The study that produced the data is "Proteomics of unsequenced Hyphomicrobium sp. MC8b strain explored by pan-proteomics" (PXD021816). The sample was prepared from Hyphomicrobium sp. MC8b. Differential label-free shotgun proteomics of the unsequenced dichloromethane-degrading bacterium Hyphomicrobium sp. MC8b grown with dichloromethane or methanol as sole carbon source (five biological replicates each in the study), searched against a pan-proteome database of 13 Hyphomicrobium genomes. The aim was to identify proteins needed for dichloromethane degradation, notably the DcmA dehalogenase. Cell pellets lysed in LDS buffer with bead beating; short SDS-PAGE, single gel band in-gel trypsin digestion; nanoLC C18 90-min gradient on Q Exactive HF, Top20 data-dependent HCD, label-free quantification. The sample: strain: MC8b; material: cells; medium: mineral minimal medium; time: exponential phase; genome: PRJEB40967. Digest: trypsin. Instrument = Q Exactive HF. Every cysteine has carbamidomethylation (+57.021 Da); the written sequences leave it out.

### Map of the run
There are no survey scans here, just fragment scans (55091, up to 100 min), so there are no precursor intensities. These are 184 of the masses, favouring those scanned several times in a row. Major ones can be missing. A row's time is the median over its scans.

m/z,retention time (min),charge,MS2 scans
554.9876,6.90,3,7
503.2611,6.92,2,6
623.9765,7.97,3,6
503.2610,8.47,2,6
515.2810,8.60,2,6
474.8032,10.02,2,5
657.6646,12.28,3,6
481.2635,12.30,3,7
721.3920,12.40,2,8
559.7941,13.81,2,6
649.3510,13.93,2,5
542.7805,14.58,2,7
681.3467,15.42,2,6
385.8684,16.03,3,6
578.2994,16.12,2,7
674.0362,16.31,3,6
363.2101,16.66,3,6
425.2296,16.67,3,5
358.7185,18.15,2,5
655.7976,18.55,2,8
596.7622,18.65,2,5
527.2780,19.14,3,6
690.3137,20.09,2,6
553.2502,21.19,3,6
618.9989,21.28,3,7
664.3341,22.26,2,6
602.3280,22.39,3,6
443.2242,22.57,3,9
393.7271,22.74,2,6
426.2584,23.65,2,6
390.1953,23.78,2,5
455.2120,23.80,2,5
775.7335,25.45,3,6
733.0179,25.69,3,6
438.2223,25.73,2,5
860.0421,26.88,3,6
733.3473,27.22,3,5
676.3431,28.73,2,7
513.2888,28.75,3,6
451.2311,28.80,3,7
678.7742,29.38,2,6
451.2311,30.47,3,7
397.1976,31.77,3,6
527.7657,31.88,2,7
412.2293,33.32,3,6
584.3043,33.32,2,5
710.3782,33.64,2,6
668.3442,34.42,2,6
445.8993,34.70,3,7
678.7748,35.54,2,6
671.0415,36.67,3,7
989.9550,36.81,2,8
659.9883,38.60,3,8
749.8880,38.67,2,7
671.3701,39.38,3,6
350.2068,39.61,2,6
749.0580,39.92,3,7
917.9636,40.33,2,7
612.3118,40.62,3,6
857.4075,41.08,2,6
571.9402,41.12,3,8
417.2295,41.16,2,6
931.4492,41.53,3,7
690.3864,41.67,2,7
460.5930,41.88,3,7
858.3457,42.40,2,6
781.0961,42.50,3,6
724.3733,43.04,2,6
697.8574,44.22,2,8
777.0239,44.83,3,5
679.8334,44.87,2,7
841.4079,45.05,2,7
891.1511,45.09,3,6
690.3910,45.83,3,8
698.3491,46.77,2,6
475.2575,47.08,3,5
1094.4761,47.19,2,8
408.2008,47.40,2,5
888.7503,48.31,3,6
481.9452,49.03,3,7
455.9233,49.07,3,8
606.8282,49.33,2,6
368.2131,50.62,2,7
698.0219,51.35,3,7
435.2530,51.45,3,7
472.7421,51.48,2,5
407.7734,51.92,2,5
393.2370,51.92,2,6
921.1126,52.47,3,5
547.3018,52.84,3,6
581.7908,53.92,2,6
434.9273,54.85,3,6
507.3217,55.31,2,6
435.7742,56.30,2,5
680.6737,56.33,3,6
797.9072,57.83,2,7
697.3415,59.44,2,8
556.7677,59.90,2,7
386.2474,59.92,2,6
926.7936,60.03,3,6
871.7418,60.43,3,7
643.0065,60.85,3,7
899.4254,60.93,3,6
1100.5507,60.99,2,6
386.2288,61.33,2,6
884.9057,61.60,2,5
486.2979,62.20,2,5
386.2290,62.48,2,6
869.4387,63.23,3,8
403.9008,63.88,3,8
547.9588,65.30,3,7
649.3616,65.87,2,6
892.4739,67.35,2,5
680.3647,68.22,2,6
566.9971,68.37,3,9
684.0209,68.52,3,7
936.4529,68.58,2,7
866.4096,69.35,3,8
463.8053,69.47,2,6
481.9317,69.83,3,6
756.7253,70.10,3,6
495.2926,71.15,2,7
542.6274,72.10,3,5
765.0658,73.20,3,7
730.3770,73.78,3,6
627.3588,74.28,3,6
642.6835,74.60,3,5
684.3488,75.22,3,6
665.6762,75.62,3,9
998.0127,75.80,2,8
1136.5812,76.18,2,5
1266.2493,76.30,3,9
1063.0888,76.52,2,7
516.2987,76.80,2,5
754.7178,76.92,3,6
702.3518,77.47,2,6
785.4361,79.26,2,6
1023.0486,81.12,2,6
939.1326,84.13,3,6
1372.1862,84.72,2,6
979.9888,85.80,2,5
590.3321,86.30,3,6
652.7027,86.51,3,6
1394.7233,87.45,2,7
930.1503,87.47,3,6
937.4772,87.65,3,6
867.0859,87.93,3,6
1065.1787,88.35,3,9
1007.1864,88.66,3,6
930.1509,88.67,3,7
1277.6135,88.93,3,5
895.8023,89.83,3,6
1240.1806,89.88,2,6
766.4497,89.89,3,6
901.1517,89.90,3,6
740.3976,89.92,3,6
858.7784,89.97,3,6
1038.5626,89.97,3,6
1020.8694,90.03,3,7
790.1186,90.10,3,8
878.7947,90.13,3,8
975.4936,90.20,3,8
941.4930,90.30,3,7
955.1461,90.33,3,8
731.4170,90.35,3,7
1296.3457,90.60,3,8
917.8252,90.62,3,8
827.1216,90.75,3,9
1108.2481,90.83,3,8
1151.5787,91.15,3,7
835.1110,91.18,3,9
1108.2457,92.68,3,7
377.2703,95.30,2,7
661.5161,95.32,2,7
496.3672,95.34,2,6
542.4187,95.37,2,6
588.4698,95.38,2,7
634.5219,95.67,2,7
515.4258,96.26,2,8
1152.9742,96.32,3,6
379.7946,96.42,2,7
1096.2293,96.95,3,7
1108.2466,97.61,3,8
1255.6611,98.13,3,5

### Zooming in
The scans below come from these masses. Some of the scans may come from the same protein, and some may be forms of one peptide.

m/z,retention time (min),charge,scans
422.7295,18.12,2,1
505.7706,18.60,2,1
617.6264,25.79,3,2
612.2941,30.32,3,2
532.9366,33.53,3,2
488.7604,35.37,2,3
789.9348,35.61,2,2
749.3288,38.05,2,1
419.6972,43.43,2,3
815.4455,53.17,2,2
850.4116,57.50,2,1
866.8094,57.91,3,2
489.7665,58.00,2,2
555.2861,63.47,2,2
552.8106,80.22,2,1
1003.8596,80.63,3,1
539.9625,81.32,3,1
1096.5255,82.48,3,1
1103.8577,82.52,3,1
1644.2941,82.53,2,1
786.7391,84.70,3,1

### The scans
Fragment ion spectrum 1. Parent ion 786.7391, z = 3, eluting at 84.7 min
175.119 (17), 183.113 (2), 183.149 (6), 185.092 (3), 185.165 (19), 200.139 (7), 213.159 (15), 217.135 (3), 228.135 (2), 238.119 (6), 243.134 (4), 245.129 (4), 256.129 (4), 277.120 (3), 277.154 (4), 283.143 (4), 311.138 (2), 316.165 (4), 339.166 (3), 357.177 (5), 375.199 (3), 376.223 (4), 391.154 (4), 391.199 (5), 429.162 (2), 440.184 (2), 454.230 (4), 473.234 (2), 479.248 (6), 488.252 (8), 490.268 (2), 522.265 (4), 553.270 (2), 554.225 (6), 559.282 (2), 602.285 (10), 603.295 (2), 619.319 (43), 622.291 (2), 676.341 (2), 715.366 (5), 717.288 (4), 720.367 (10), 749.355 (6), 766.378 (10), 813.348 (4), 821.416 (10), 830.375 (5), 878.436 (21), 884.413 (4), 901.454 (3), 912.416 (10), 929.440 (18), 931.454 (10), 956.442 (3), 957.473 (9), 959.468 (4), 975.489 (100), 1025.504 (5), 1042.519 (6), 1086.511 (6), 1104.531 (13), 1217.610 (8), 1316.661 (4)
Ion assignments: y1+ = 175.119, y3+ = 375.199, y4+ = 522.265, y5+ = 619.319, y6+ = 720.367, y7+ = 821.416, y8+ = 878.436, y9+ = 975.489, y9++ = 488.252, y10+ = 1104.531, y11+ = 1217.610, b2+ = 213.159, b3+ = 376.223, b6+ = 766.378, b7+ = 929.440, b8+ = 1042.519, y9-H2O+ = 957.473, y9-H2O++ = 479.248, y10-H2O+ = 1086.511, b6-NH3+ = 749.355, b7-NH3+ = 912.416, b8-NH3+ = 1025.504, a2+ = 185.165, internal-PF-CO = 217.135, internal-PGT-H2O = 238.119, internal-IE = 243.134, internal-PF = 245.129, internal-PGT = 256.129, internal-FE = 277.120, internal-LY = 277.154, internal-YF-CO = 283.143, internal-YF = 311.138, internal-PFA = 316.165, internal-PGTT = 357.177, internal-NYI = 391.199, internal-YFE = 440.184, internal-PGTTP = 454.230, internal-NYIV = 490.268, internal-YFEN = 554.225
What it could be:
  VLYFENYIVIEPGTTPFAER, firm, 99%

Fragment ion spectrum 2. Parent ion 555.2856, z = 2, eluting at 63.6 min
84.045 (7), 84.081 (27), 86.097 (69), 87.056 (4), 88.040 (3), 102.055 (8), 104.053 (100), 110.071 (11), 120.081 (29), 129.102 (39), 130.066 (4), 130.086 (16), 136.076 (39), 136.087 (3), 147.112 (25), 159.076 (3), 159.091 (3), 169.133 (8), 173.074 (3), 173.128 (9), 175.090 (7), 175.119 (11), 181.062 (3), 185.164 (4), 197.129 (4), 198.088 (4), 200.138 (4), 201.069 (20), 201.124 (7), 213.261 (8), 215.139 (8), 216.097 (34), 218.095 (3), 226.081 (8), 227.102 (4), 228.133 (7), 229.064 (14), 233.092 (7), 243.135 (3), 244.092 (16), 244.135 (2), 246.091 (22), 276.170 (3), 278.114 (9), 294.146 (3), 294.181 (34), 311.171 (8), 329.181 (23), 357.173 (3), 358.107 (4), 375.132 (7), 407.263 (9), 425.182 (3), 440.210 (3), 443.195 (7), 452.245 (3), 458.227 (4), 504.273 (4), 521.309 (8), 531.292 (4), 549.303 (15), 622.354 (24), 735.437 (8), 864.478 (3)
Ion assignments: y1+ = 147.112, y2+ = 294.181, y3+ = 407.263, y4+ = 521.309, y5+ = 622.354, y6+ = 735.437, y7+ = 864.478, b2+ = 246.091, b3+ = 375.132, y1-H2O+ = 129.102, y1-NH3+ = 130.086, y2-H2O+ = 276.170, y4-NH3+ = 504.273, b2-NH3+ = 229.064, b3-NH3+ = 358.107, a2+ = 218.095, internal-IT-H2O = 197.129, internal-TN-H2O = 198.088, internal-NI-CO = 200.138, internal-IT = 215.139, internal-TN = 216.097, internal-NE-H2O = 226.081, internal-NI = 228.133, internal-EI = 243.135, internal-NE = 244.092, internal-ITN-H2O = 311.171, internal-ITN = 329.181, internal-NEI = 357.173, E-H2O immonium = 84.045, K-NH3 immonium = 84.081, L/I immonium = 86.097, N immonium = 87.056, E immonium = 102.055, M immonium = 104.053, F immonium = 120.081
What it could be:
  MNEITNIFK, firm, 99%

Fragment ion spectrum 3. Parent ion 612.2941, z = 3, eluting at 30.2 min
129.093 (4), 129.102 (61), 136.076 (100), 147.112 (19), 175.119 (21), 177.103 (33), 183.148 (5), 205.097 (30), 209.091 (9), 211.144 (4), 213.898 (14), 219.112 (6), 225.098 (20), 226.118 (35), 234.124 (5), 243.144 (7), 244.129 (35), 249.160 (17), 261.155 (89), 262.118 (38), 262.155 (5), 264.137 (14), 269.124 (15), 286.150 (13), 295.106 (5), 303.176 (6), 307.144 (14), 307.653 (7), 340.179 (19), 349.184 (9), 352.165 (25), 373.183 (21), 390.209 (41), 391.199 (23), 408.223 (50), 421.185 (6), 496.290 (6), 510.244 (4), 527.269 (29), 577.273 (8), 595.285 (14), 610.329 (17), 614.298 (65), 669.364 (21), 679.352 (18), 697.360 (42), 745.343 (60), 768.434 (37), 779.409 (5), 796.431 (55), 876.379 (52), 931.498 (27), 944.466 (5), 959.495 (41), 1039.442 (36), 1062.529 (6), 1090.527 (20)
Ion assignments: none
What it could be: none found

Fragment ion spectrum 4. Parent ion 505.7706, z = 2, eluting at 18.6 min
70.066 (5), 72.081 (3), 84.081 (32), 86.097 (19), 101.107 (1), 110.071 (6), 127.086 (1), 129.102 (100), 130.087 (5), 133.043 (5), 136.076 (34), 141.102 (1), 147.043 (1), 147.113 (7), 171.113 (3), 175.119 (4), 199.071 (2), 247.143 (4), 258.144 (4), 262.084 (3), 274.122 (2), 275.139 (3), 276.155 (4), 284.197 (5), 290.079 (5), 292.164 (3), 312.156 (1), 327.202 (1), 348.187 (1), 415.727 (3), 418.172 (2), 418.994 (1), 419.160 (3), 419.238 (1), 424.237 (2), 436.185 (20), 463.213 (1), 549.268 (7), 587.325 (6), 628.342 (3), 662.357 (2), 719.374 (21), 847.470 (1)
Ion assignments: y1+ = 147.113, y2+ = 276.155, y3+ = 436.185, y4+ = 549.268, y4++ = 275.139, y5+ = 662.357, y6+ = 719.374, y7+ = 847.470, y7++ = 424.237, b2+ = 292.164, y1-H2O+ = 129.102, y1-NH3+ = 130.087, y2-H2O+ = 258.144, y3-H2O+ = 418.172, y3-NH3+ = 419.160, y7-NH3++ = 415.727, internal-GL = 171.113, internal-CE-CO = 262.084, internal-IC = 274.122, internal-GLI = 284.197, internal-CE = 290.079, K-NH3 immonium = 84.081, L/I immonium = 86.097, K immonium = 101.107, C(cam) immonium = 133.043, Y immonium = 136.076
What it could be:
  YKGLICEK, firm, 99%

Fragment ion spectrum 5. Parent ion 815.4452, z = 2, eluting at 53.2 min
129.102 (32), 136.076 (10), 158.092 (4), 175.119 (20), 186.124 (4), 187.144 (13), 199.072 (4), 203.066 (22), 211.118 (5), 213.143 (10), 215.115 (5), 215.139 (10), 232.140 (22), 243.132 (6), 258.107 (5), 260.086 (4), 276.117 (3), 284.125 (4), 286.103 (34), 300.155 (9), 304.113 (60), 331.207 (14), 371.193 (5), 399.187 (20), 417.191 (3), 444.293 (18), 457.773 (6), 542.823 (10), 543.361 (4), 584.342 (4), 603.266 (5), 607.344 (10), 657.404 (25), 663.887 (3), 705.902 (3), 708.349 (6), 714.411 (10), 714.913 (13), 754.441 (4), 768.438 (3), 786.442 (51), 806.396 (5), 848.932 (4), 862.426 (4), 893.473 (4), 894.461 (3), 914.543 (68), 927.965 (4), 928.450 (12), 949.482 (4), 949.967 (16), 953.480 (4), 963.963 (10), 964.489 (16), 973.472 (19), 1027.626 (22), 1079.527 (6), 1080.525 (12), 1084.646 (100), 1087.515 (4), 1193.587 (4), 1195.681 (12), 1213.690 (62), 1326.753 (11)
Ion assignments: y1+ = 175.119, y2+ = 232.140, y3+ = 331.207, y4+ = 444.293, y5+ = 543.361, y6+ = 657.404, y7+ = 786.442, y8+ = 914.543, y8++ = 457.773, y9+ = 1027.626, y10+ = 1084.646, y10++ = 542.823, y11+ = 1213.690, y11++ = 607.344, y12+ = 1326.753, y12++ = 663.887, y13++ = 714.411, b2+ = 203.066, b3+ = 304.113, b4+ = 417.191, b6+ = 603.266, b9+ = 973.472, b10+ = 1087.515, y1-NH3+ = 158.092, y2-NH3+ = 215.115, y7-H2O+ = 768.438, y11-H2O+ = 1195.681, y13-NH3++ = 705.902, b3-H2O+ = 286.103, b4-H2O+ = 399.187, a3+ = 276.117, internal-TL-CO = 187.144, internal-TL = 215.139, internal-LE = 243.132, internal-LEG = 300.155, y13++ 13C = 714.913
What it could be:
  SDTLEGLKENVIVGR, firm, 99%

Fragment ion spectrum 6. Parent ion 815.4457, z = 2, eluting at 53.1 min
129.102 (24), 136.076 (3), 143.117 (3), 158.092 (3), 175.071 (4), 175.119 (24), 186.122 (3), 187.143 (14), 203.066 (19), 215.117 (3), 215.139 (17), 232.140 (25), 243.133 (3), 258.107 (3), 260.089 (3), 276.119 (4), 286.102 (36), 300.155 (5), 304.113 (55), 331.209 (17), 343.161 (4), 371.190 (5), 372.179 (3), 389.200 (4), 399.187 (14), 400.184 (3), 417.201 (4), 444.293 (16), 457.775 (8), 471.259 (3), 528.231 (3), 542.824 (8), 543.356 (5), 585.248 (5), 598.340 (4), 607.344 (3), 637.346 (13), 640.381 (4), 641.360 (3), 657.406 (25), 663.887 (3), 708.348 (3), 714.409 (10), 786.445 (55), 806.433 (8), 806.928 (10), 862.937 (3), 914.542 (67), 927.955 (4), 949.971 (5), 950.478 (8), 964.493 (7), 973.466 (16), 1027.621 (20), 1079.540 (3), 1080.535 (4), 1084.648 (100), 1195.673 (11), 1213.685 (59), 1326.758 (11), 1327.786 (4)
The same precursor as scan 5 and at about the same time. The peaks in common include scan 5's y9+, y10+, y10++, y11+, y11++, y12+, y12++ and y13++.
Ion assignments: y1+ = 175.119, y2+ = 232.140, y3+ = 331.209, y4+ = 444.293, y5+ = 543.356, y6+ = 657.406, y7+ = 786.445, y8+ = 914.542, y8++ = 457.775, y9+ = 1027.621, y10+ = 1084.648, y10++ = 542.824, y11+ = 1213.685, y11++ = 607.344, y12+ = 1326.758, y12++ = 663.887, y13++ = 714.409, b2+ = 203.066, b3+ = 304.113, b4+ = 417.201, b9+ = 973.466, y1-NH3+ = 158.092, y2-NH3+ = 215.117, y6-NH3+ = 640.381, y11-H2O+ = 1195.673, y11-H2O++ = 598.340, b3-H2O+ = 286.102, b4-H2O+ = 399.187, b5-H2O+ = 528.231, b6-H2O+ = 585.248, a2+ = 175.071, a3+ = 276.119, a4+ = 389.200, p-H2O++ = 806.433, p-NH3++ = 806.928, internal-TL-CO = 187.143, internal-TL = 215.139, internal-LE = 243.133, internal-LEG = 300.155, internal-ENV = 343.161, internal-KENV = 471.259
What it could be:
  SDTLEGLKENVIVGR, firm, 99%

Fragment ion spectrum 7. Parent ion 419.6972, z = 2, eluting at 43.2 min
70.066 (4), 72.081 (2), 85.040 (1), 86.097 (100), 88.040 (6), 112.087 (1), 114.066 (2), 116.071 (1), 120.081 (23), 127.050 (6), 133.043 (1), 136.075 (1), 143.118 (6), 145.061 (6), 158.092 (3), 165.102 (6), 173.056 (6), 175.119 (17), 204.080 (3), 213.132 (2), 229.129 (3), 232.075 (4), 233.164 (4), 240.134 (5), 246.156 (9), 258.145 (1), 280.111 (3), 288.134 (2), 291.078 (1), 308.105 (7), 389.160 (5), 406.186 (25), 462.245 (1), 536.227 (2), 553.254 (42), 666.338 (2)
Ion assignments: y1+ = 175.119, y2+ = 246.156, y3+ = 406.186, y4+ = 553.254, y5+ = 666.338, b2+ = 173.056, y1-NH3+ = 158.092, y2-NH3+ = 229.129, y3-NH3+ = 389.160, y4-NH3+ = 536.227, a1+ = 88.040, a2+ = 145.061, a3+ = 258.145, internal-CA-CO = 204.080, internal-CA = 232.075, internal-FC-CO = 280.111, internal-FC = 308.105, L/I immonium = 86.097, R-NH3 immonium = 112.087, F immonium = 120.081, C(cam) immonium = 133.043
What it could be:
  DGLFCAR, firm, 99%

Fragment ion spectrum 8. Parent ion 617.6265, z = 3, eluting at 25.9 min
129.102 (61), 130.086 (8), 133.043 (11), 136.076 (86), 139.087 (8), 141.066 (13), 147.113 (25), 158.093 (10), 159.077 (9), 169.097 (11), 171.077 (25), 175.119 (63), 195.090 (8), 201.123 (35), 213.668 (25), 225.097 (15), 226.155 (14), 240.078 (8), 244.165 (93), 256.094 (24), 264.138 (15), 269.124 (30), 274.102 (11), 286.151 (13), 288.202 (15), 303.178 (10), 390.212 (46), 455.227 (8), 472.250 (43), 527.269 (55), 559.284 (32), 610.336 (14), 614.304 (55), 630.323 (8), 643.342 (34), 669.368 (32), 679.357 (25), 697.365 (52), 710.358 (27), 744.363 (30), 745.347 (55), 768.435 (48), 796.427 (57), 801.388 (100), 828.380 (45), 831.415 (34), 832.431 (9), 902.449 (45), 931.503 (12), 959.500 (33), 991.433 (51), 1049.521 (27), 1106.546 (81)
Ion assignments: none
What it could be: unidentified

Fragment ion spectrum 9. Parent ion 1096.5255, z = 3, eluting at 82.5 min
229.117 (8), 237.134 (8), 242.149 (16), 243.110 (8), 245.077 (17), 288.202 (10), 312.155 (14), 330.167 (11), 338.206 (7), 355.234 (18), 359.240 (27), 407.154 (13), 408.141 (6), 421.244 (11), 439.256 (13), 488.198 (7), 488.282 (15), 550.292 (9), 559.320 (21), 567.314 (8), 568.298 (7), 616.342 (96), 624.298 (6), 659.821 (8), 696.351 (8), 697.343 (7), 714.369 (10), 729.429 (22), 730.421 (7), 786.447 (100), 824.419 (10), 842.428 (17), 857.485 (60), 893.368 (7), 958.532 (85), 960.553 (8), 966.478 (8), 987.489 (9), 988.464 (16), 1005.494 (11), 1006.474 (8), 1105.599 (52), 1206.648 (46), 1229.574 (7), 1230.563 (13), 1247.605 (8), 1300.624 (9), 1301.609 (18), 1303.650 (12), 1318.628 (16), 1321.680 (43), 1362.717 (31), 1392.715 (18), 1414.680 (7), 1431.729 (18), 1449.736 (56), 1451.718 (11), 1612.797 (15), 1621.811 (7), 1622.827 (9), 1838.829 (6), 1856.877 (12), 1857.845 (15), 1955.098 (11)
Ion assignments: y2+ = 288.202, y3+ = 359.240, y4+ = 488.282, y5+ = 559.320, y6+ = 616.342, y7+ = 729.429, y8+ = 786.447, y9+ = 857.485, y10+ = 958.532, y11+ = 1105.599, y12+ = 1206.648, y13+ = 1321.680, y14+ = 1392.715, y15+ = 1449.736, y16+ = 1612.797, y18+ = 1856.877, b2+ = 242.149, b3+ = 355.234, b6+ = 714.369, b7+ = 842.428, b8+ = 1005.494, b10+ = 1247.605, b11+ = 1318.628, b15+ = 1838.829, b3-NH3+ = 338.206, b4-NH3+ = 439.256, b5-H2O+ = 567.314, b5-NH3+ = 568.298, b6-H2O+ = 696.351, b6-NH3+ = 697.343, b7-H2O+ = 824.419, b8-H2O+ = 987.489, b8-NH3+ = 988.464, b10-H2O+ = 1229.574, b10-NH3+ = 1230.563, b11-H2O+ = 1300.624, b11-NH3+ = 1301.609, b12-NH3+ = 1414.680, internal-ID = 229.117, internal-NQ = 243.110, internal-DE = 245.077, internal-YGAD = 407.154, internal-DEY = 408.141, internal-TEEQ = 488.198
What it could be:
  QLLTEEQYNQAIDEYGADTFTAGIGAEAIR, firm, 99%

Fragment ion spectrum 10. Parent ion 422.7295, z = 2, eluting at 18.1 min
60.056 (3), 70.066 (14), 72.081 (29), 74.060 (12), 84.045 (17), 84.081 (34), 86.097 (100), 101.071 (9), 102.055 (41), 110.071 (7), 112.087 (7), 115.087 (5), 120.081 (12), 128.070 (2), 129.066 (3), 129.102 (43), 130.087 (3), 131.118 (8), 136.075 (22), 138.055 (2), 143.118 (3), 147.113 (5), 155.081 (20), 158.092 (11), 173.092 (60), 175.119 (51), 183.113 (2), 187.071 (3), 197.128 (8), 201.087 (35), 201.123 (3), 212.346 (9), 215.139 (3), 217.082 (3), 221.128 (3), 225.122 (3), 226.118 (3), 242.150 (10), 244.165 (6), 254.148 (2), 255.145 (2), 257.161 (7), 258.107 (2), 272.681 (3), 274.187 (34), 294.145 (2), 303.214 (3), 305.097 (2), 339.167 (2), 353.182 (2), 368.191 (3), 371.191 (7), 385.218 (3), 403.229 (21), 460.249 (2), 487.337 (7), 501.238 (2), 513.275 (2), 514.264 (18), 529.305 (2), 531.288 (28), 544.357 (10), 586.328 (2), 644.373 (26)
Ion assignments: y1+ = 175.119, y2+ = 274.187, y3+ = 403.229, y4+ = 531.288, y5+ = 644.373, b2+ = 201.087, y1-NH3+ = 158.092, y2-NH3+ = 257.161, y3-H2O+ = 385.218, y4-H2O+ = 513.275, y4-NH3+ = 514.264, a2+ = 173.092, internal-IQ = 242.150, internal-QE = 258.107, internal-EIQ-H2O = 353.182, internal-EIQ = 371.191, V immonium = 72.081, E-H2O immonium = 84.045, L/I immonium = 86.097, Q immonium = 101.071, E immonium = 102.055, R-NH3 immonium = 112.087
What it could be:
  AEIQEVR, good, 90%

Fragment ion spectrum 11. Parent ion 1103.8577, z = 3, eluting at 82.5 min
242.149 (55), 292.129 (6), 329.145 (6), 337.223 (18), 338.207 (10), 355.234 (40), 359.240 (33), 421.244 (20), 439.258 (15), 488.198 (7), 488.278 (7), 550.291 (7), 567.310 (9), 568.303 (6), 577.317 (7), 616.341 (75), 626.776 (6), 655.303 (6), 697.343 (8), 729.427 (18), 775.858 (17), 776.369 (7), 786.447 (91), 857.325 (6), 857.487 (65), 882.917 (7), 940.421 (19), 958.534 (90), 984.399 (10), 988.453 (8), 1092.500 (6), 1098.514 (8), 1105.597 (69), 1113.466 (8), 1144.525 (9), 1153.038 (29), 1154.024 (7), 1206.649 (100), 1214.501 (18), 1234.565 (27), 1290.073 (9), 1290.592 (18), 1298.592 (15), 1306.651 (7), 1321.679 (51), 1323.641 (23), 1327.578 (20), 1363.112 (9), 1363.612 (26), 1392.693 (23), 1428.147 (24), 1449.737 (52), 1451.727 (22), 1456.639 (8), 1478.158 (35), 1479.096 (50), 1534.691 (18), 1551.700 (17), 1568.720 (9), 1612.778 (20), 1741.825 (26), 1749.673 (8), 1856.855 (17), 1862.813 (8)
Compared with scan 9, the neutral mass is about 22.00 Da heavier. The peaks in common include scan 9's y9+, y10+, y11+, y12+, y13+, y14+, y15+ and y16+.
Ion assignments: y3+ = 359.240, y4+ = 488.278, y6+ = 616.341, y7+ = 729.427, y8+ = 786.447, y9+ = 857.487, y10+ = 958.534, y11+ = 1105.597, y12+ = 1206.649, y13+ = 1321.679, y14+ = 1392.693, y15+ = 1449.737, y16+ = 1612.778, y17+ = 1741.825, y22++ = 1153.038, y23++ = 1234.565, y24++ = 1298.592, y25++ = 1363.112, y27++ = 1478.158, y28++ = 1534.691, b2+ = 242.149, b3+ = 355.234, b13+ = 1568.720, y22-NH3++ = 1144.525, y24-NH3++ = 1290.073, b3-H2O+ = 337.223, b3-NH3+ = 338.207, b4-NH3+ = 439.258, b5-H2O+ = 567.310, b5-NH3+ = 568.303, b6-NH3+ = 697.343, b8-NH3+ = 988.453, b13-NH3+ = 1551.700, internal-QY = 292.129, internal-GAEA = 329.145, internal-TEEQ = 488.198, y25++ 13C = 1363.612
What it could be:
  QLLTEEQYNQAIDEYGADTFTAGIGAEAIR and a sodium ion in place of a proton (+21.982 Da), position not fixed by the fragments, good, 90%

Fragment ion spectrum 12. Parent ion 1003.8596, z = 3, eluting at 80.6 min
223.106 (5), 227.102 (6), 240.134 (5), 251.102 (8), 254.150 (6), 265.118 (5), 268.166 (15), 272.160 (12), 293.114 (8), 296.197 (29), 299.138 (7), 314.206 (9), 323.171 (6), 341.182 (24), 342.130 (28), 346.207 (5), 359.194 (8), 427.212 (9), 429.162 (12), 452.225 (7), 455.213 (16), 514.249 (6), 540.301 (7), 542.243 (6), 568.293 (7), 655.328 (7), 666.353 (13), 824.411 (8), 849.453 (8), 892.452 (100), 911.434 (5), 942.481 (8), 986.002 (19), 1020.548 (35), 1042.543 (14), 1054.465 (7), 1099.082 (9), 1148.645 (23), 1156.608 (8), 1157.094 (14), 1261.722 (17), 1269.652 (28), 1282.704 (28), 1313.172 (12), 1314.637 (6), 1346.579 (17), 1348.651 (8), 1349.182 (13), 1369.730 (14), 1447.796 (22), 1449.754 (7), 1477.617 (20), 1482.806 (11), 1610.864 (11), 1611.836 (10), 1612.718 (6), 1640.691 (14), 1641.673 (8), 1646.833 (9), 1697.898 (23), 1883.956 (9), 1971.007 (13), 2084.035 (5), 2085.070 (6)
Ion assignments: y3+ = 452.225, y5+ = 666.353, y7+ = 892.452, y8+ = 1020.548, y9+ = 1148.645, y10+ = 1261.722, y12+ = 1447.796, y13+ = 1610.864, y14+ = 1697.898, y14++ = 849.453, y15+ = 1883.956, y15++ = 942.481, y16+ = 1971.007, y16++ = 986.002, y17++ = 1042.543, y18++ = 1099.082, y19++ = 1156.608, y21++ = 1269.652, y22++ = 1313.172, b3+ = 314.206, b3-H2O+ = 296.197, internal-SY-CO = 223.106, internal-PE = 227.102, internal-SY = 251.102, internal-SIA-H2O = 254.150, internal-SIA = 272.160, internal-PED = 342.130, internal-SIAS = 359.194, internal-SPED = 429.162, internal-PEDI = 455.213, internal-PEDILS = 655.328
What it could be:
  ISIASPEDILSWSYGEIKKPETINYR, firm, 99%

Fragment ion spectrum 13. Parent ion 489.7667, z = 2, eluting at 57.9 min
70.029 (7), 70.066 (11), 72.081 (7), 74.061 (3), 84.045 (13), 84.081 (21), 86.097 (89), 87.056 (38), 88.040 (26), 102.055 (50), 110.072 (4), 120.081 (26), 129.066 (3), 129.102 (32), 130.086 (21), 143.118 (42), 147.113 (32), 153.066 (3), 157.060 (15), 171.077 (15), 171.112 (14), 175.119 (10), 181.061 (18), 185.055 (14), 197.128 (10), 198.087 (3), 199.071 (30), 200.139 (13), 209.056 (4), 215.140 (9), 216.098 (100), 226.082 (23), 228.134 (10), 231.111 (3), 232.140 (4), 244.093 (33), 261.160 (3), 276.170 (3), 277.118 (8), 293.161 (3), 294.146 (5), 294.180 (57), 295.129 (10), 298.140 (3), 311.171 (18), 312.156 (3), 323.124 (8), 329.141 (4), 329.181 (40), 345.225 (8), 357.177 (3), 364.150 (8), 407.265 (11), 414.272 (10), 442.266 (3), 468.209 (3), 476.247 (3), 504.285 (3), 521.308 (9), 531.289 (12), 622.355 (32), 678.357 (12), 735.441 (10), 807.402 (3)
Relative to scan 2, the neutral mass is about 131.04 Da lighter. Shared peaks include that scan's y1+, y2+, y3+, y4+, y5+ and y6+. Moved by the same mass: scan 2's b3+ to 244.093 (b2+ here).
Ion assignments: y1+ = 147.113, y2+ = 294.180, y3+ = 407.265, y4+ = 521.308, y4++ = 261.160, y5+ = 622.355, y6+ = 735.441, b2+ = 244.093, b3+ = 357.177, y1-H2O+ = 129.102, y1-NH3+ = 130.086, y2-H2O+ = 276.170, y4-NH3+ = 504.285, b2-H2O+ = 226.082, a1+ = 87.056, a2+ = 216.098, a3+ = 329.181, internal-IT-H2O = 197.128, internal-NI-CO = 200.139, internal-IT = 215.140, internal-NI = 228.134, internal-ITNI = 442.266, T immonium = 74.061, E-H2O immonium = 84.045, K-NH3 immonium = 84.081, L/I immonium = 86.097, E immonium = 102.055, F immonium = 120.081
What it could be:
  NEITNIFK, firm, 99%

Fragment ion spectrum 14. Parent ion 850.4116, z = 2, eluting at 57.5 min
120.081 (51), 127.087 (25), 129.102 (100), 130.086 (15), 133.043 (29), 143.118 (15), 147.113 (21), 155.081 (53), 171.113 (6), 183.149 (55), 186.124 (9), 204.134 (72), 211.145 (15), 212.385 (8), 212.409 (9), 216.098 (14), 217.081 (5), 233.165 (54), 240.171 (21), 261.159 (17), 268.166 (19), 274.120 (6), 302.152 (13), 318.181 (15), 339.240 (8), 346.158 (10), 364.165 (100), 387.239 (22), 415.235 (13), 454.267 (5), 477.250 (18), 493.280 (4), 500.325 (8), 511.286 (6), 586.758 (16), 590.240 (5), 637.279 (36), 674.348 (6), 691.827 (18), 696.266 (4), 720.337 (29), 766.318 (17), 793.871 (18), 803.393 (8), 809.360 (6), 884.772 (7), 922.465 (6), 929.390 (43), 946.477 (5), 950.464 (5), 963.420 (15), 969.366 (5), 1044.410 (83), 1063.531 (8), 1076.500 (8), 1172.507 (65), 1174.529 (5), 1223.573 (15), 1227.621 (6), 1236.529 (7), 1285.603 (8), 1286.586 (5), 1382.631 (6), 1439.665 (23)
Ion assignments: y1+ = 147.113, y2+ = 204.134, y3+ = 364.165, y4+ = 477.250, y5+ = 637.279, y6+ = 766.318, y7+ = 929.390, y8+ = 1044.410, y9+ = 1172.507, y9++ = 586.758, y10+ = 1285.603, y11+ = 1382.631, y11++ = 691.827, y12+ = 1439.665, y12++ = 720.337, y13++ = 793.871, b2+ = 261.159, b3+ = 318.181, b4+ = 415.235, b10+ = 1223.573, y1-H2O+ = 129.102, y1-NH3+ = 130.086, y2-H2O+ = 186.124, a2+ = 233.165, a4+ = 387.239, internal-GP-CO = 127.087, internal-GP = 155.081, internal-PI-CO = 183.149, internal-PI = 211.145, internal-GPI = 268.166, internal-CL = 274.120, internal-FGP = 302.152, internal-PIK = 339.240, internal-PIKD = 454.267, F immonium = 120.081, C(cam) immonium = 133.043
What it could be:
  IFGPIKDYECLCGK, firm, 99%

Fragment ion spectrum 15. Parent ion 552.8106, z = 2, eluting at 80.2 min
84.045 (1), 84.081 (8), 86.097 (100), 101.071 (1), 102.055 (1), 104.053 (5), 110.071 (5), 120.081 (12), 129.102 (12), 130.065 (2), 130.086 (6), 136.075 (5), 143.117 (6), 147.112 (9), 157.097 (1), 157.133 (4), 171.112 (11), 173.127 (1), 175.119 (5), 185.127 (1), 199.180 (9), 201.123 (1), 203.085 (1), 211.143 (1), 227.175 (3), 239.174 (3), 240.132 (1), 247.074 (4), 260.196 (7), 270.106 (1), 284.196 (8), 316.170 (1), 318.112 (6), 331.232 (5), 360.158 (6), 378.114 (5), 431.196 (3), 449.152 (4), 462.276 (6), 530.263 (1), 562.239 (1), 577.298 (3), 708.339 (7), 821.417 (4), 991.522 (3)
Ion assignments: y1+ = 147.112, y2+ = 260.196, y3+ = 331.232, y4+ = 462.276, y5+ = 577.298, y6+ = 708.339, y7+ = 821.417, y9+ = 991.522, b2+ = 171.112, b3+ = 284.196, y1-H2O+ = 129.102, y1-NH3+ = 130.086, a2+ = 143.117, internal-AL-CO = 157.133, internal-AL = 185.127, internal-LL-CO = 199.180, internal-MA = 203.085, internal-LL = 227.175, internal-MD = 247.074, internal-MAL = 316.170, internal-DMA = 318.112, internal-LMD = 360.158, internal-MDM = 378.114, internal-DMAL = 431.196, internal-MDMA = 449.152, K-NH3 immonium = 84.081, L/I immonium = 86.097, M immonium = 104.053
What it could be:
  IGLLMDMALK, firm, 99%

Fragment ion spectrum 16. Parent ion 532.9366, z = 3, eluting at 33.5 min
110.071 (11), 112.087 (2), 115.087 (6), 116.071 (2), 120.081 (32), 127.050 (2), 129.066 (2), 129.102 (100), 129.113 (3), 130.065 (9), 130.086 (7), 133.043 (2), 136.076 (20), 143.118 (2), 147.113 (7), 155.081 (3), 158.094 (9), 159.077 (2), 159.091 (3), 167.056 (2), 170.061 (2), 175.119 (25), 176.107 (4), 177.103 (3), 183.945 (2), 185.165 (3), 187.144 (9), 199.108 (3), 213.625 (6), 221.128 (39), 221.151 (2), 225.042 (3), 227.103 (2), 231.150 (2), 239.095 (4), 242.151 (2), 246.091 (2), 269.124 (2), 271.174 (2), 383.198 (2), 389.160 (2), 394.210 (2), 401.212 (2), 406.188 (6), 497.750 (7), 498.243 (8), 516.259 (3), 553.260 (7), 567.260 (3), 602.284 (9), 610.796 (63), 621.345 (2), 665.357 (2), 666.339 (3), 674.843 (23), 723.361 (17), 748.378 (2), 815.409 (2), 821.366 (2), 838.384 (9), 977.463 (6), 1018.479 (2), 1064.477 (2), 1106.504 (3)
Against scan 7, the neutral mass is about 758.41 Da heavier. Recurring here: that scan's y1+, y3+, y4+ and y5+.
Ion assignments: y1+ = 175.119, y3+ = 406.188, y4+ = 553.260, y5+ = 666.339, y6+ = 723.361, y7+ = 838.384, y8++ = 497.750, y10++ = 610.796, y11++ = 674.843, y12++ = 748.378, y1-NH3+ = 158.094, y3-NH3+ = 389.160, y7-NH3+ = 821.366, y8-NH3+ = 977.463, y9-NH3+ = 1106.504, y10-NH3++ = 602.284, a2+ = 221.128, internal-PE-CO = 199.108, internal-PE = 227.103, R-NH3 immonium = 112.087, F immonium = 120.081, R immonium = 129.113, C(cam) immonium = 133.043
What it could be:
  TFKPERDGLFCAR, firm, 99%

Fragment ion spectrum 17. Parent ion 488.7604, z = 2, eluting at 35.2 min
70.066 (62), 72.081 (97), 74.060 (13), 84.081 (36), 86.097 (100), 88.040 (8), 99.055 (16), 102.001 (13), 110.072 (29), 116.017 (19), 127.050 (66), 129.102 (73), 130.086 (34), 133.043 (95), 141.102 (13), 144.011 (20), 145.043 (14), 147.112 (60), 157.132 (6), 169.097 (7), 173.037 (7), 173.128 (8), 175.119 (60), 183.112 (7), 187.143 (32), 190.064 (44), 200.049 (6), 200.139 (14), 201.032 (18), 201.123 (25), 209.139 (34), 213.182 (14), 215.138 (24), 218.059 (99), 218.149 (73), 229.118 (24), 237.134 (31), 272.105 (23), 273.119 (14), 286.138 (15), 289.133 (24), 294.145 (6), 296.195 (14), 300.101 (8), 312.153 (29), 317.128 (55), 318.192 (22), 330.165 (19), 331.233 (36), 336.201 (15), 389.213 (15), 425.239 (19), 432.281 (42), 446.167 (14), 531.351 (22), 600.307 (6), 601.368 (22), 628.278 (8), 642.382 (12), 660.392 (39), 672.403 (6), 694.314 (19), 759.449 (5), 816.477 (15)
Ion assignments: y1+ = 147.112, y2+ = 218.149, y3+ = 331.233, y4+ = 432.281, y5+ = 531.351, y6+ = 660.392, y8+ = 816.477, b2+ = 218.059, b3+ = 317.128, b4+ = 446.167, y1-H2O+ = 129.102, y1-NH3+ = 130.086, y2-H2O+ = 200.139, y2-NH3+ = 201.123, y6-H2O+ = 642.382, b2-H2O+ = 200.049, b6-H2O+ = 628.278, a1+ = 133.043, a2+ = 190.064, a3+ = 289.133, internal-TL-CO = 187.143, internal-TL = 215.138, internal-VE = 229.118, internal-GVE = 286.138, internal-EVT-H2O = 312.153, internal-EVT = 330.165, V immonium = 72.081, T immonium = 74.060, K-NH3 immonium = 84.081, L/I immonium = 86.097
What it could be:
  CGVEVTLAK, firm, 99%

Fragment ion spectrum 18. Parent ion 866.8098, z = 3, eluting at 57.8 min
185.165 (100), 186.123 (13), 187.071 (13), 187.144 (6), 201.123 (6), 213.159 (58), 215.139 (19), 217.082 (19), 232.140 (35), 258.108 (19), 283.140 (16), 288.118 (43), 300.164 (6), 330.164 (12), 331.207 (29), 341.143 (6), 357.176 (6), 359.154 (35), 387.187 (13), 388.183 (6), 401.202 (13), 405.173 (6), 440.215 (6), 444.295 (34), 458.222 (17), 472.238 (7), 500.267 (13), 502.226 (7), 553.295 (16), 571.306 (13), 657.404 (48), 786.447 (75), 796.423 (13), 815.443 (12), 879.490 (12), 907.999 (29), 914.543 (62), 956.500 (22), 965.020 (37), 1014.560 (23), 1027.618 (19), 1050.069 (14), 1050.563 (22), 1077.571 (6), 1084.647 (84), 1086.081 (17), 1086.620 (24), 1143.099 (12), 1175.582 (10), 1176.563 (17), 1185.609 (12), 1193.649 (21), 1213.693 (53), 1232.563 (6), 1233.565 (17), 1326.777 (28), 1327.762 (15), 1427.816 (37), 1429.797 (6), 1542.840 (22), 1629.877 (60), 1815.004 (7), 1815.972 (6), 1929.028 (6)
Compared with scan 6, this peptide measures about 968.53 Da heavier. Recurring here: that scan's y4+, y6+, y7+, y8+, y9+, y10+, y11+ and y12+.
Ion assignments: y2+ = 232.140, y3+ = 331.207, y4+ = 444.295, y6+ = 657.404, y7+ = 786.447, y8+ = 914.543, y9+ = 1027.618, y10+ = 1084.647, y11+ = 1213.693, y12+ = 1326.777, y13+ = 1427.816, y14+ = 1542.840, y15+ = 1629.877, y15++ = 815.443, y16++ = 879.490, y17+ = 1815.004, y17++ = 907.999, y18+ = 1929.028, y18++ = 965.020, y19++ = 1014.560, y20++ = 1050.069, y22++ = 1143.099, y23++ = 1193.649, b2+ = 213.159, b5+ = 500.267, b6+ = 571.306, y18-NH3++ = 956.500, b6-H2O+ = 553.295, a2+ = 185.165, internal-GK = 186.123, internal-DA = 187.071, internal-LT-CO = 187.144, internal-LT = 215.139, internal-TD = 217.082, internal-DAA = 258.108, internal-TDA = 288.118, internal-NGK = 300.164, internal-LTD = 330.164, internal-DAAV = 357.176, internal-TDAA = 359.154, internal-GKSD = 388.183, internal-LTDA = 401.202, y20++ 13C = 1050.563
What it could be:
  VLTDAAVNGKSDTLEGLKENVIVGR, firm, 99%

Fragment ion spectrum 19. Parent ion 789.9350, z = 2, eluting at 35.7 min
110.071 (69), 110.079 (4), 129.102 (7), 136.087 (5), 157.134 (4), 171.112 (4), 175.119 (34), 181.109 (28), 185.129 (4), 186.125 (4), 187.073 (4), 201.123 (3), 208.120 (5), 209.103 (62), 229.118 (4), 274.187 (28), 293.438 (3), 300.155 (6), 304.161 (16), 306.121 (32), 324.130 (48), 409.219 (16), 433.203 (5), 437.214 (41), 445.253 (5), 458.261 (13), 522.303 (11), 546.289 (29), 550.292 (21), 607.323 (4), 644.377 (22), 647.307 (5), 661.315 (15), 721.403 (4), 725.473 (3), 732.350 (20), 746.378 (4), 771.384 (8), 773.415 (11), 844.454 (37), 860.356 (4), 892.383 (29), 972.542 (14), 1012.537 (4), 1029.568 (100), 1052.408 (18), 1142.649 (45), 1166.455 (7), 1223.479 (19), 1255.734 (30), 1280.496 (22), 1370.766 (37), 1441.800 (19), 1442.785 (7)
Compared with scan 10, this peptide measures about 734.41 Da heavier. Shared peaks include that scan's y1+, y2+ and y5+.
Ion assignments: y1+ = 175.119, y2+ = 274.187, y5+ = 644.377, y6+ = 773.415, y7+ = 844.454, y8+ = 972.542, y9++ = 522.303, y12+ = 1370.766, y13+ = 1441.800, y13++ = 721.403, b2+ = 209.103, b6+ = 607.323, a2+ = 181.109, H immonium = 110.071
What it could be:
  HAE[+14.0157]AIAKAEIQEVR, good, 85%
  anything else, speculative, 15%

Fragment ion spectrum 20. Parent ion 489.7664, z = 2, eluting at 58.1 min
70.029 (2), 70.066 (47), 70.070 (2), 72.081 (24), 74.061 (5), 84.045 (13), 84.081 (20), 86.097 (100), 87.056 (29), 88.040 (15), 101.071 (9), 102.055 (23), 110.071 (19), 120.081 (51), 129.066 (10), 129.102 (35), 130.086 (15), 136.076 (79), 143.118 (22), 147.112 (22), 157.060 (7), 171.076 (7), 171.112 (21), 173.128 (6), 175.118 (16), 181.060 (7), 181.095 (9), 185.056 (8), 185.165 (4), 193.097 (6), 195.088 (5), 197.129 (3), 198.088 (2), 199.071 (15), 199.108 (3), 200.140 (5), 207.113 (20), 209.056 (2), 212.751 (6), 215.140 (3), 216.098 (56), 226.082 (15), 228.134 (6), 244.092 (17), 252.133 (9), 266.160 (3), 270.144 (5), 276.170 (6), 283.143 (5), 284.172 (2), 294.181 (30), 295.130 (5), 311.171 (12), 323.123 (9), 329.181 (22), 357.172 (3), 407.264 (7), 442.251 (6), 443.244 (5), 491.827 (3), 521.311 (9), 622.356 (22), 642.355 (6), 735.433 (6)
Same precursor as scan 13 and at about the same time. Shared peaks include scan 13's b2+, b3+, y1+, y2+, y3+, y4+, y5+ and y6+.
Ion assignments: y1+ = 147.112, y2+ = 294.181, y3+ = 407.264, y4+ = 521.311, y5+ = 622.356, y6+ = 735.433, b2+ = 244.092, b3+ = 357.172, y1-H2O+ = 129.102, y1-NH3+ = 130.086, y2-H2O+ = 276.170, b2-H2O+ = 226.082, a1+ = 87.056, a2+ = 216.098, a3+ = 329.181, internal-IT-H2O = 197.129, internal-NI-CO = 200.140, internal-IT = 215.140, internal-NI = 228.134, T immonium = 74.061, E-H2O immonium = 84.045, K-NH3 immonium = 84.081, L/I immonium = 86.097, E immonium = 102.055, F immonium = 120.081
What it could be:
  NEITNIFK, firm, 99%

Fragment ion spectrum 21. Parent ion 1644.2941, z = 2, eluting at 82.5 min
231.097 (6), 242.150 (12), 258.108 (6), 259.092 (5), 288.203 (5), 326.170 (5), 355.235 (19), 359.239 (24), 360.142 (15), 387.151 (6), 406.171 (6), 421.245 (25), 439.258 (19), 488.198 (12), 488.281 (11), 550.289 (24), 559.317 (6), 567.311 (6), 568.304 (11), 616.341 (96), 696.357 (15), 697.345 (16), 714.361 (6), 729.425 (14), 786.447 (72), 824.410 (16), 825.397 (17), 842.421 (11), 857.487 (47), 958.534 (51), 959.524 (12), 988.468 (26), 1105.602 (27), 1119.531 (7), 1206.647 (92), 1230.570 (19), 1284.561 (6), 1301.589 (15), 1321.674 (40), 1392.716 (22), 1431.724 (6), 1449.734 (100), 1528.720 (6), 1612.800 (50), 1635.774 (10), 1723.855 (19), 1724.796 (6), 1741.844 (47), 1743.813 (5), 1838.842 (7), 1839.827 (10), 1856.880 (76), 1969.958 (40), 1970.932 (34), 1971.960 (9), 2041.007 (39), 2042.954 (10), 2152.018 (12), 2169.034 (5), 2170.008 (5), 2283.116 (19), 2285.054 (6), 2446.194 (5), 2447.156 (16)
Same neutral mass as scan 9, in a different charge state and at about the same time. Shared peaks include scan 9's y10+, y11+, y12+, y13+, y14+, y15+, y16+ and y18+.
Ion assignments: y2+ = 288.203, y3+ = 359.239, y4+ = 488.281, y5+ = 559.317, y6+ = 616.341, y7+ = 729.425, y8+ = 786.447, y9+ = 857.487, y10+ = 958.534, y11+ = 1105.602, y12+ = 1206.647, y13+ = 1321.674, y14+ = 1392.716, y15+ = 1449.734, y16+ = 1612.800, y17+ = 1741.844, y18+ = 1856.880, y19+ = 1969.958, y20+ = 2041.007, y21+ = 2169.034, y22+ = 2283.116, b2+ = 242.150, b3+ = 355.235, b6+ = 714.361, b7+ = 842.421, b9+ = 1119.531, b12+ = 1431.724, b15+ = 1838.842, y17-NH3+ = 1724.796, y18-NH3+ = 1839.827, y21-NH3+ = 2152.018, b4-NH3+ = 439.258, b5-H2O+ = 567.311, b5-NH3+ = 568.304, b6-H2O+ = 696.357, b6-NH3+ = 697.345, b7-H2O+ = 824.410, b7-NH3+ = 825.397, b8-NH3+ = 988.468, b10-NH3+ = 1230.570, b11-NH3+ = 1301.589, b13-H2O+ = 1528.720, p-NH3++ = 1635.774, internal-TE = 231.097, internal-EQ = 258.108, internal-EE = 259.092, internal-TEE = 360.142, internal-EEQ = 387.151, internal-QYN = 406.171, internal-TEEQ = 488.198
What it could be:
  QLLTEEQYNQAIDEYGADTFTAGIGAEAIR, firm, 99%

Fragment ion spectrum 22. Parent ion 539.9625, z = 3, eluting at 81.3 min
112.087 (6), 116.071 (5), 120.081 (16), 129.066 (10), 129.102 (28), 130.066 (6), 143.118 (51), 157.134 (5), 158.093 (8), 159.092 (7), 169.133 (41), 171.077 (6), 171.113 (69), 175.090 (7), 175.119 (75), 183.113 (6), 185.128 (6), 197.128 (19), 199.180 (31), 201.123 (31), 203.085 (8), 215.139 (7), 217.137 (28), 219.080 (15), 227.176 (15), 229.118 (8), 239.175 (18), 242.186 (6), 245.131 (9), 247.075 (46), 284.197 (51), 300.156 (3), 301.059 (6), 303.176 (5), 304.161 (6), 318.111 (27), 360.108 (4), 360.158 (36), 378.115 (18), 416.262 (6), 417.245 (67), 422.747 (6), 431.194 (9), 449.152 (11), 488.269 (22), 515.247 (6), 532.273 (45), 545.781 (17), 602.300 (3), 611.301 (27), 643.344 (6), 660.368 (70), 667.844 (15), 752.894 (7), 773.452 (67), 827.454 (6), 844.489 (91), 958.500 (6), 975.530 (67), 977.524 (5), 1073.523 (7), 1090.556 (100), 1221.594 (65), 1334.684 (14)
Against scan 15, this peptide measures about 513.26 Da heavier. Recurring here: scan 15's b2+ and b3+. Moved by the same mass: that scan's y1+ to 660.368 (y5+ here), y2+ to 773.452 (y6+ here), y3+ to 844.489 (y7+ here), y4+ to 975.530 (y8+ here), y5+ to 1090.556 (y9+ here).
Ion assignments: y1+ = 175.119, y2+ = 304.161, y3+ = 417.245, y4+ = 532.273, y5+ = 660.368, y6+ = 773.452, y7+ = 844.489, y7++ = 422.747, y8+ = 975.530, y8++ = 488.269, y9+ = 1090.556, y9++ = 545.781, y10+ = 1221.594, y10++ = 611.301, y11+ = 1334.684, y11++ = 667.844, y13++ = 752.894, b2+ = 171.113, b3+ = 284.197, b6+ = 643.344, b9+ = 958.500, y1-NH3+ = 158.093, y4-NH3+ = 515.247, y7-NH3+ = 827.454, y9-NH3+ = 1073.523, y10-H2O++ = 602.300, a2+ = 143.118, internal-AL-CO = 157.134, internal-MA-CO = 175.090, internal-AL = 185.128, internal-LL-CO = 199.180, internal-DL-CO = 201.123, internal-MA = 203.085, internal-LM-CO = 217.137, internal-MD-CO = 219.080, internal-LL = 227.176, internal-DL = 229.118, internal-LK = 242.186, internal-LM = 245.131, internal-MD = 247.075, internal-DMA = 318.111, internal-LMD = 360.158, internal-MDM = 378.115, internal-DMAL = 431.194, internal-MDMA = 449.152, R-NH3 immonium = 112.087
What it could be:
  IGLLMDMALKDLER, firm, 99%

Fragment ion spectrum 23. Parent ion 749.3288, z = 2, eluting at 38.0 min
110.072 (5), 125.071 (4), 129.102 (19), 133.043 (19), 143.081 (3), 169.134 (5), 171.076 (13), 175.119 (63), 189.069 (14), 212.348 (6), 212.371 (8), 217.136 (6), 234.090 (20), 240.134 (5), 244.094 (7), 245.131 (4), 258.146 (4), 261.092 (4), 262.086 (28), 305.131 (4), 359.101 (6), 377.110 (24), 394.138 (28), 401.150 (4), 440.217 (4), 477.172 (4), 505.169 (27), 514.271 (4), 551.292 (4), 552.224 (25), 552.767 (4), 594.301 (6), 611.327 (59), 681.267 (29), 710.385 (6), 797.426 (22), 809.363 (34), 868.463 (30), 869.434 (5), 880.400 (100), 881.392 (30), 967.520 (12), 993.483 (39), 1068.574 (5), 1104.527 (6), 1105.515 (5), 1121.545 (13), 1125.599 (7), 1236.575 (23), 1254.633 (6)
Ion assignments: y1+ = 175.119, y4+ = 552.224, y5+ = 681.267, y6+ = 809.363, y7+ = 880.400, y8+ = 993.483, y9+ = 1121.545, y10+ = 1236.575, b2+ = 262.086, b3+ = 377.110, b4+ = 505.169, y9-NH3+ = 1104.527, y9-NH3++ = 552.767, b3-H2O+ = 359.101, a1+ = 133.043, a2+ = 234.090, a4+ = 477.172, internal-KE-H2O = 240.134, internal-DQ = 244.094, internal-KE = 258.146, internal-EM = 261.092
What it could be:
  CTDQIAKEMMDR, firm, 99%
Another precursor seems to contribute: IMEGTVASVPPQGGR [z=2] - b2+ = 245.131, y5+ = 514.271, y6+ = 611.327, y8+ = 797.426, y9+ = 868.463, y11+ = 1068.574, y12+ = 1125.599, y13+ = 1254.633

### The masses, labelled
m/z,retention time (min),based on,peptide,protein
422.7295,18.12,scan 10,AEIQEVR,a variant or close relative of rpoC
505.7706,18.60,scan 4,YKGLICEK,rpoC
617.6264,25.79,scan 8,unknown,-
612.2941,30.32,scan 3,unknown,-
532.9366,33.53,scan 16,TFKPERDGLFCAR,rpoC
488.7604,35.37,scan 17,CGVEVTLAK,rpoC
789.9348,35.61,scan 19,HAE[+14.0157]AIAKAEIQEVR,a variant or close relative of rpoC
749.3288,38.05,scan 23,CTDQIAKEMMDR,a variant or close relative of rpoC
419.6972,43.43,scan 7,DGLFCAR,rpoC
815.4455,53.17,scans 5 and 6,SDTLEGLKENVIVGR,a variant or close relative of rpoC
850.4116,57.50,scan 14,IFGPIKDYECLCGK,rpoC
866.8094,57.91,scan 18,VLTDAAVNGKSDTLEGLKENVIVGR,a variant or close relative of rpoC
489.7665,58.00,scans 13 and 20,NEITNIFK,rpoC
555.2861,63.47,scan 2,MNEITNIFK,rpoC
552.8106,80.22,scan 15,IGLLMDMALK,rpoC
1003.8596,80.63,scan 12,ISIASPEDILSWSYGEIKKPETINYR,rpoC
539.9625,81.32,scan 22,IGLLMDMALKDLER,rpoC
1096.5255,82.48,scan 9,QLLTEEQYNQAIDEYGADTFTAGIGAEAIR,rpoC
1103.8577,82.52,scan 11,"QLLTEEQYNQAIDEYGADTFTAGIGAEAIR and a sodium ion in place of a proton (+21.982 Da), position not fixed by the fragments",rpoC
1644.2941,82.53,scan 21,QLLTEEQYNQAIDEYGADTFTAGIGAEAIR,rpoC
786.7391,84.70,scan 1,VLYFENYIVIEPGTTPFAER,rpoC

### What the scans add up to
- Scans 1, 2, 4, 5, 6, 7, 9, 10, 11, 12, 13, 14, 15, 16, 17, 18, 19, 20, 21, 22 and 23: 17 peptides of DNA-directed RNA polymerase subunit beta' (rpoC, A0A1I7ND08, Hyphomicrobium facile) or of its close relatives.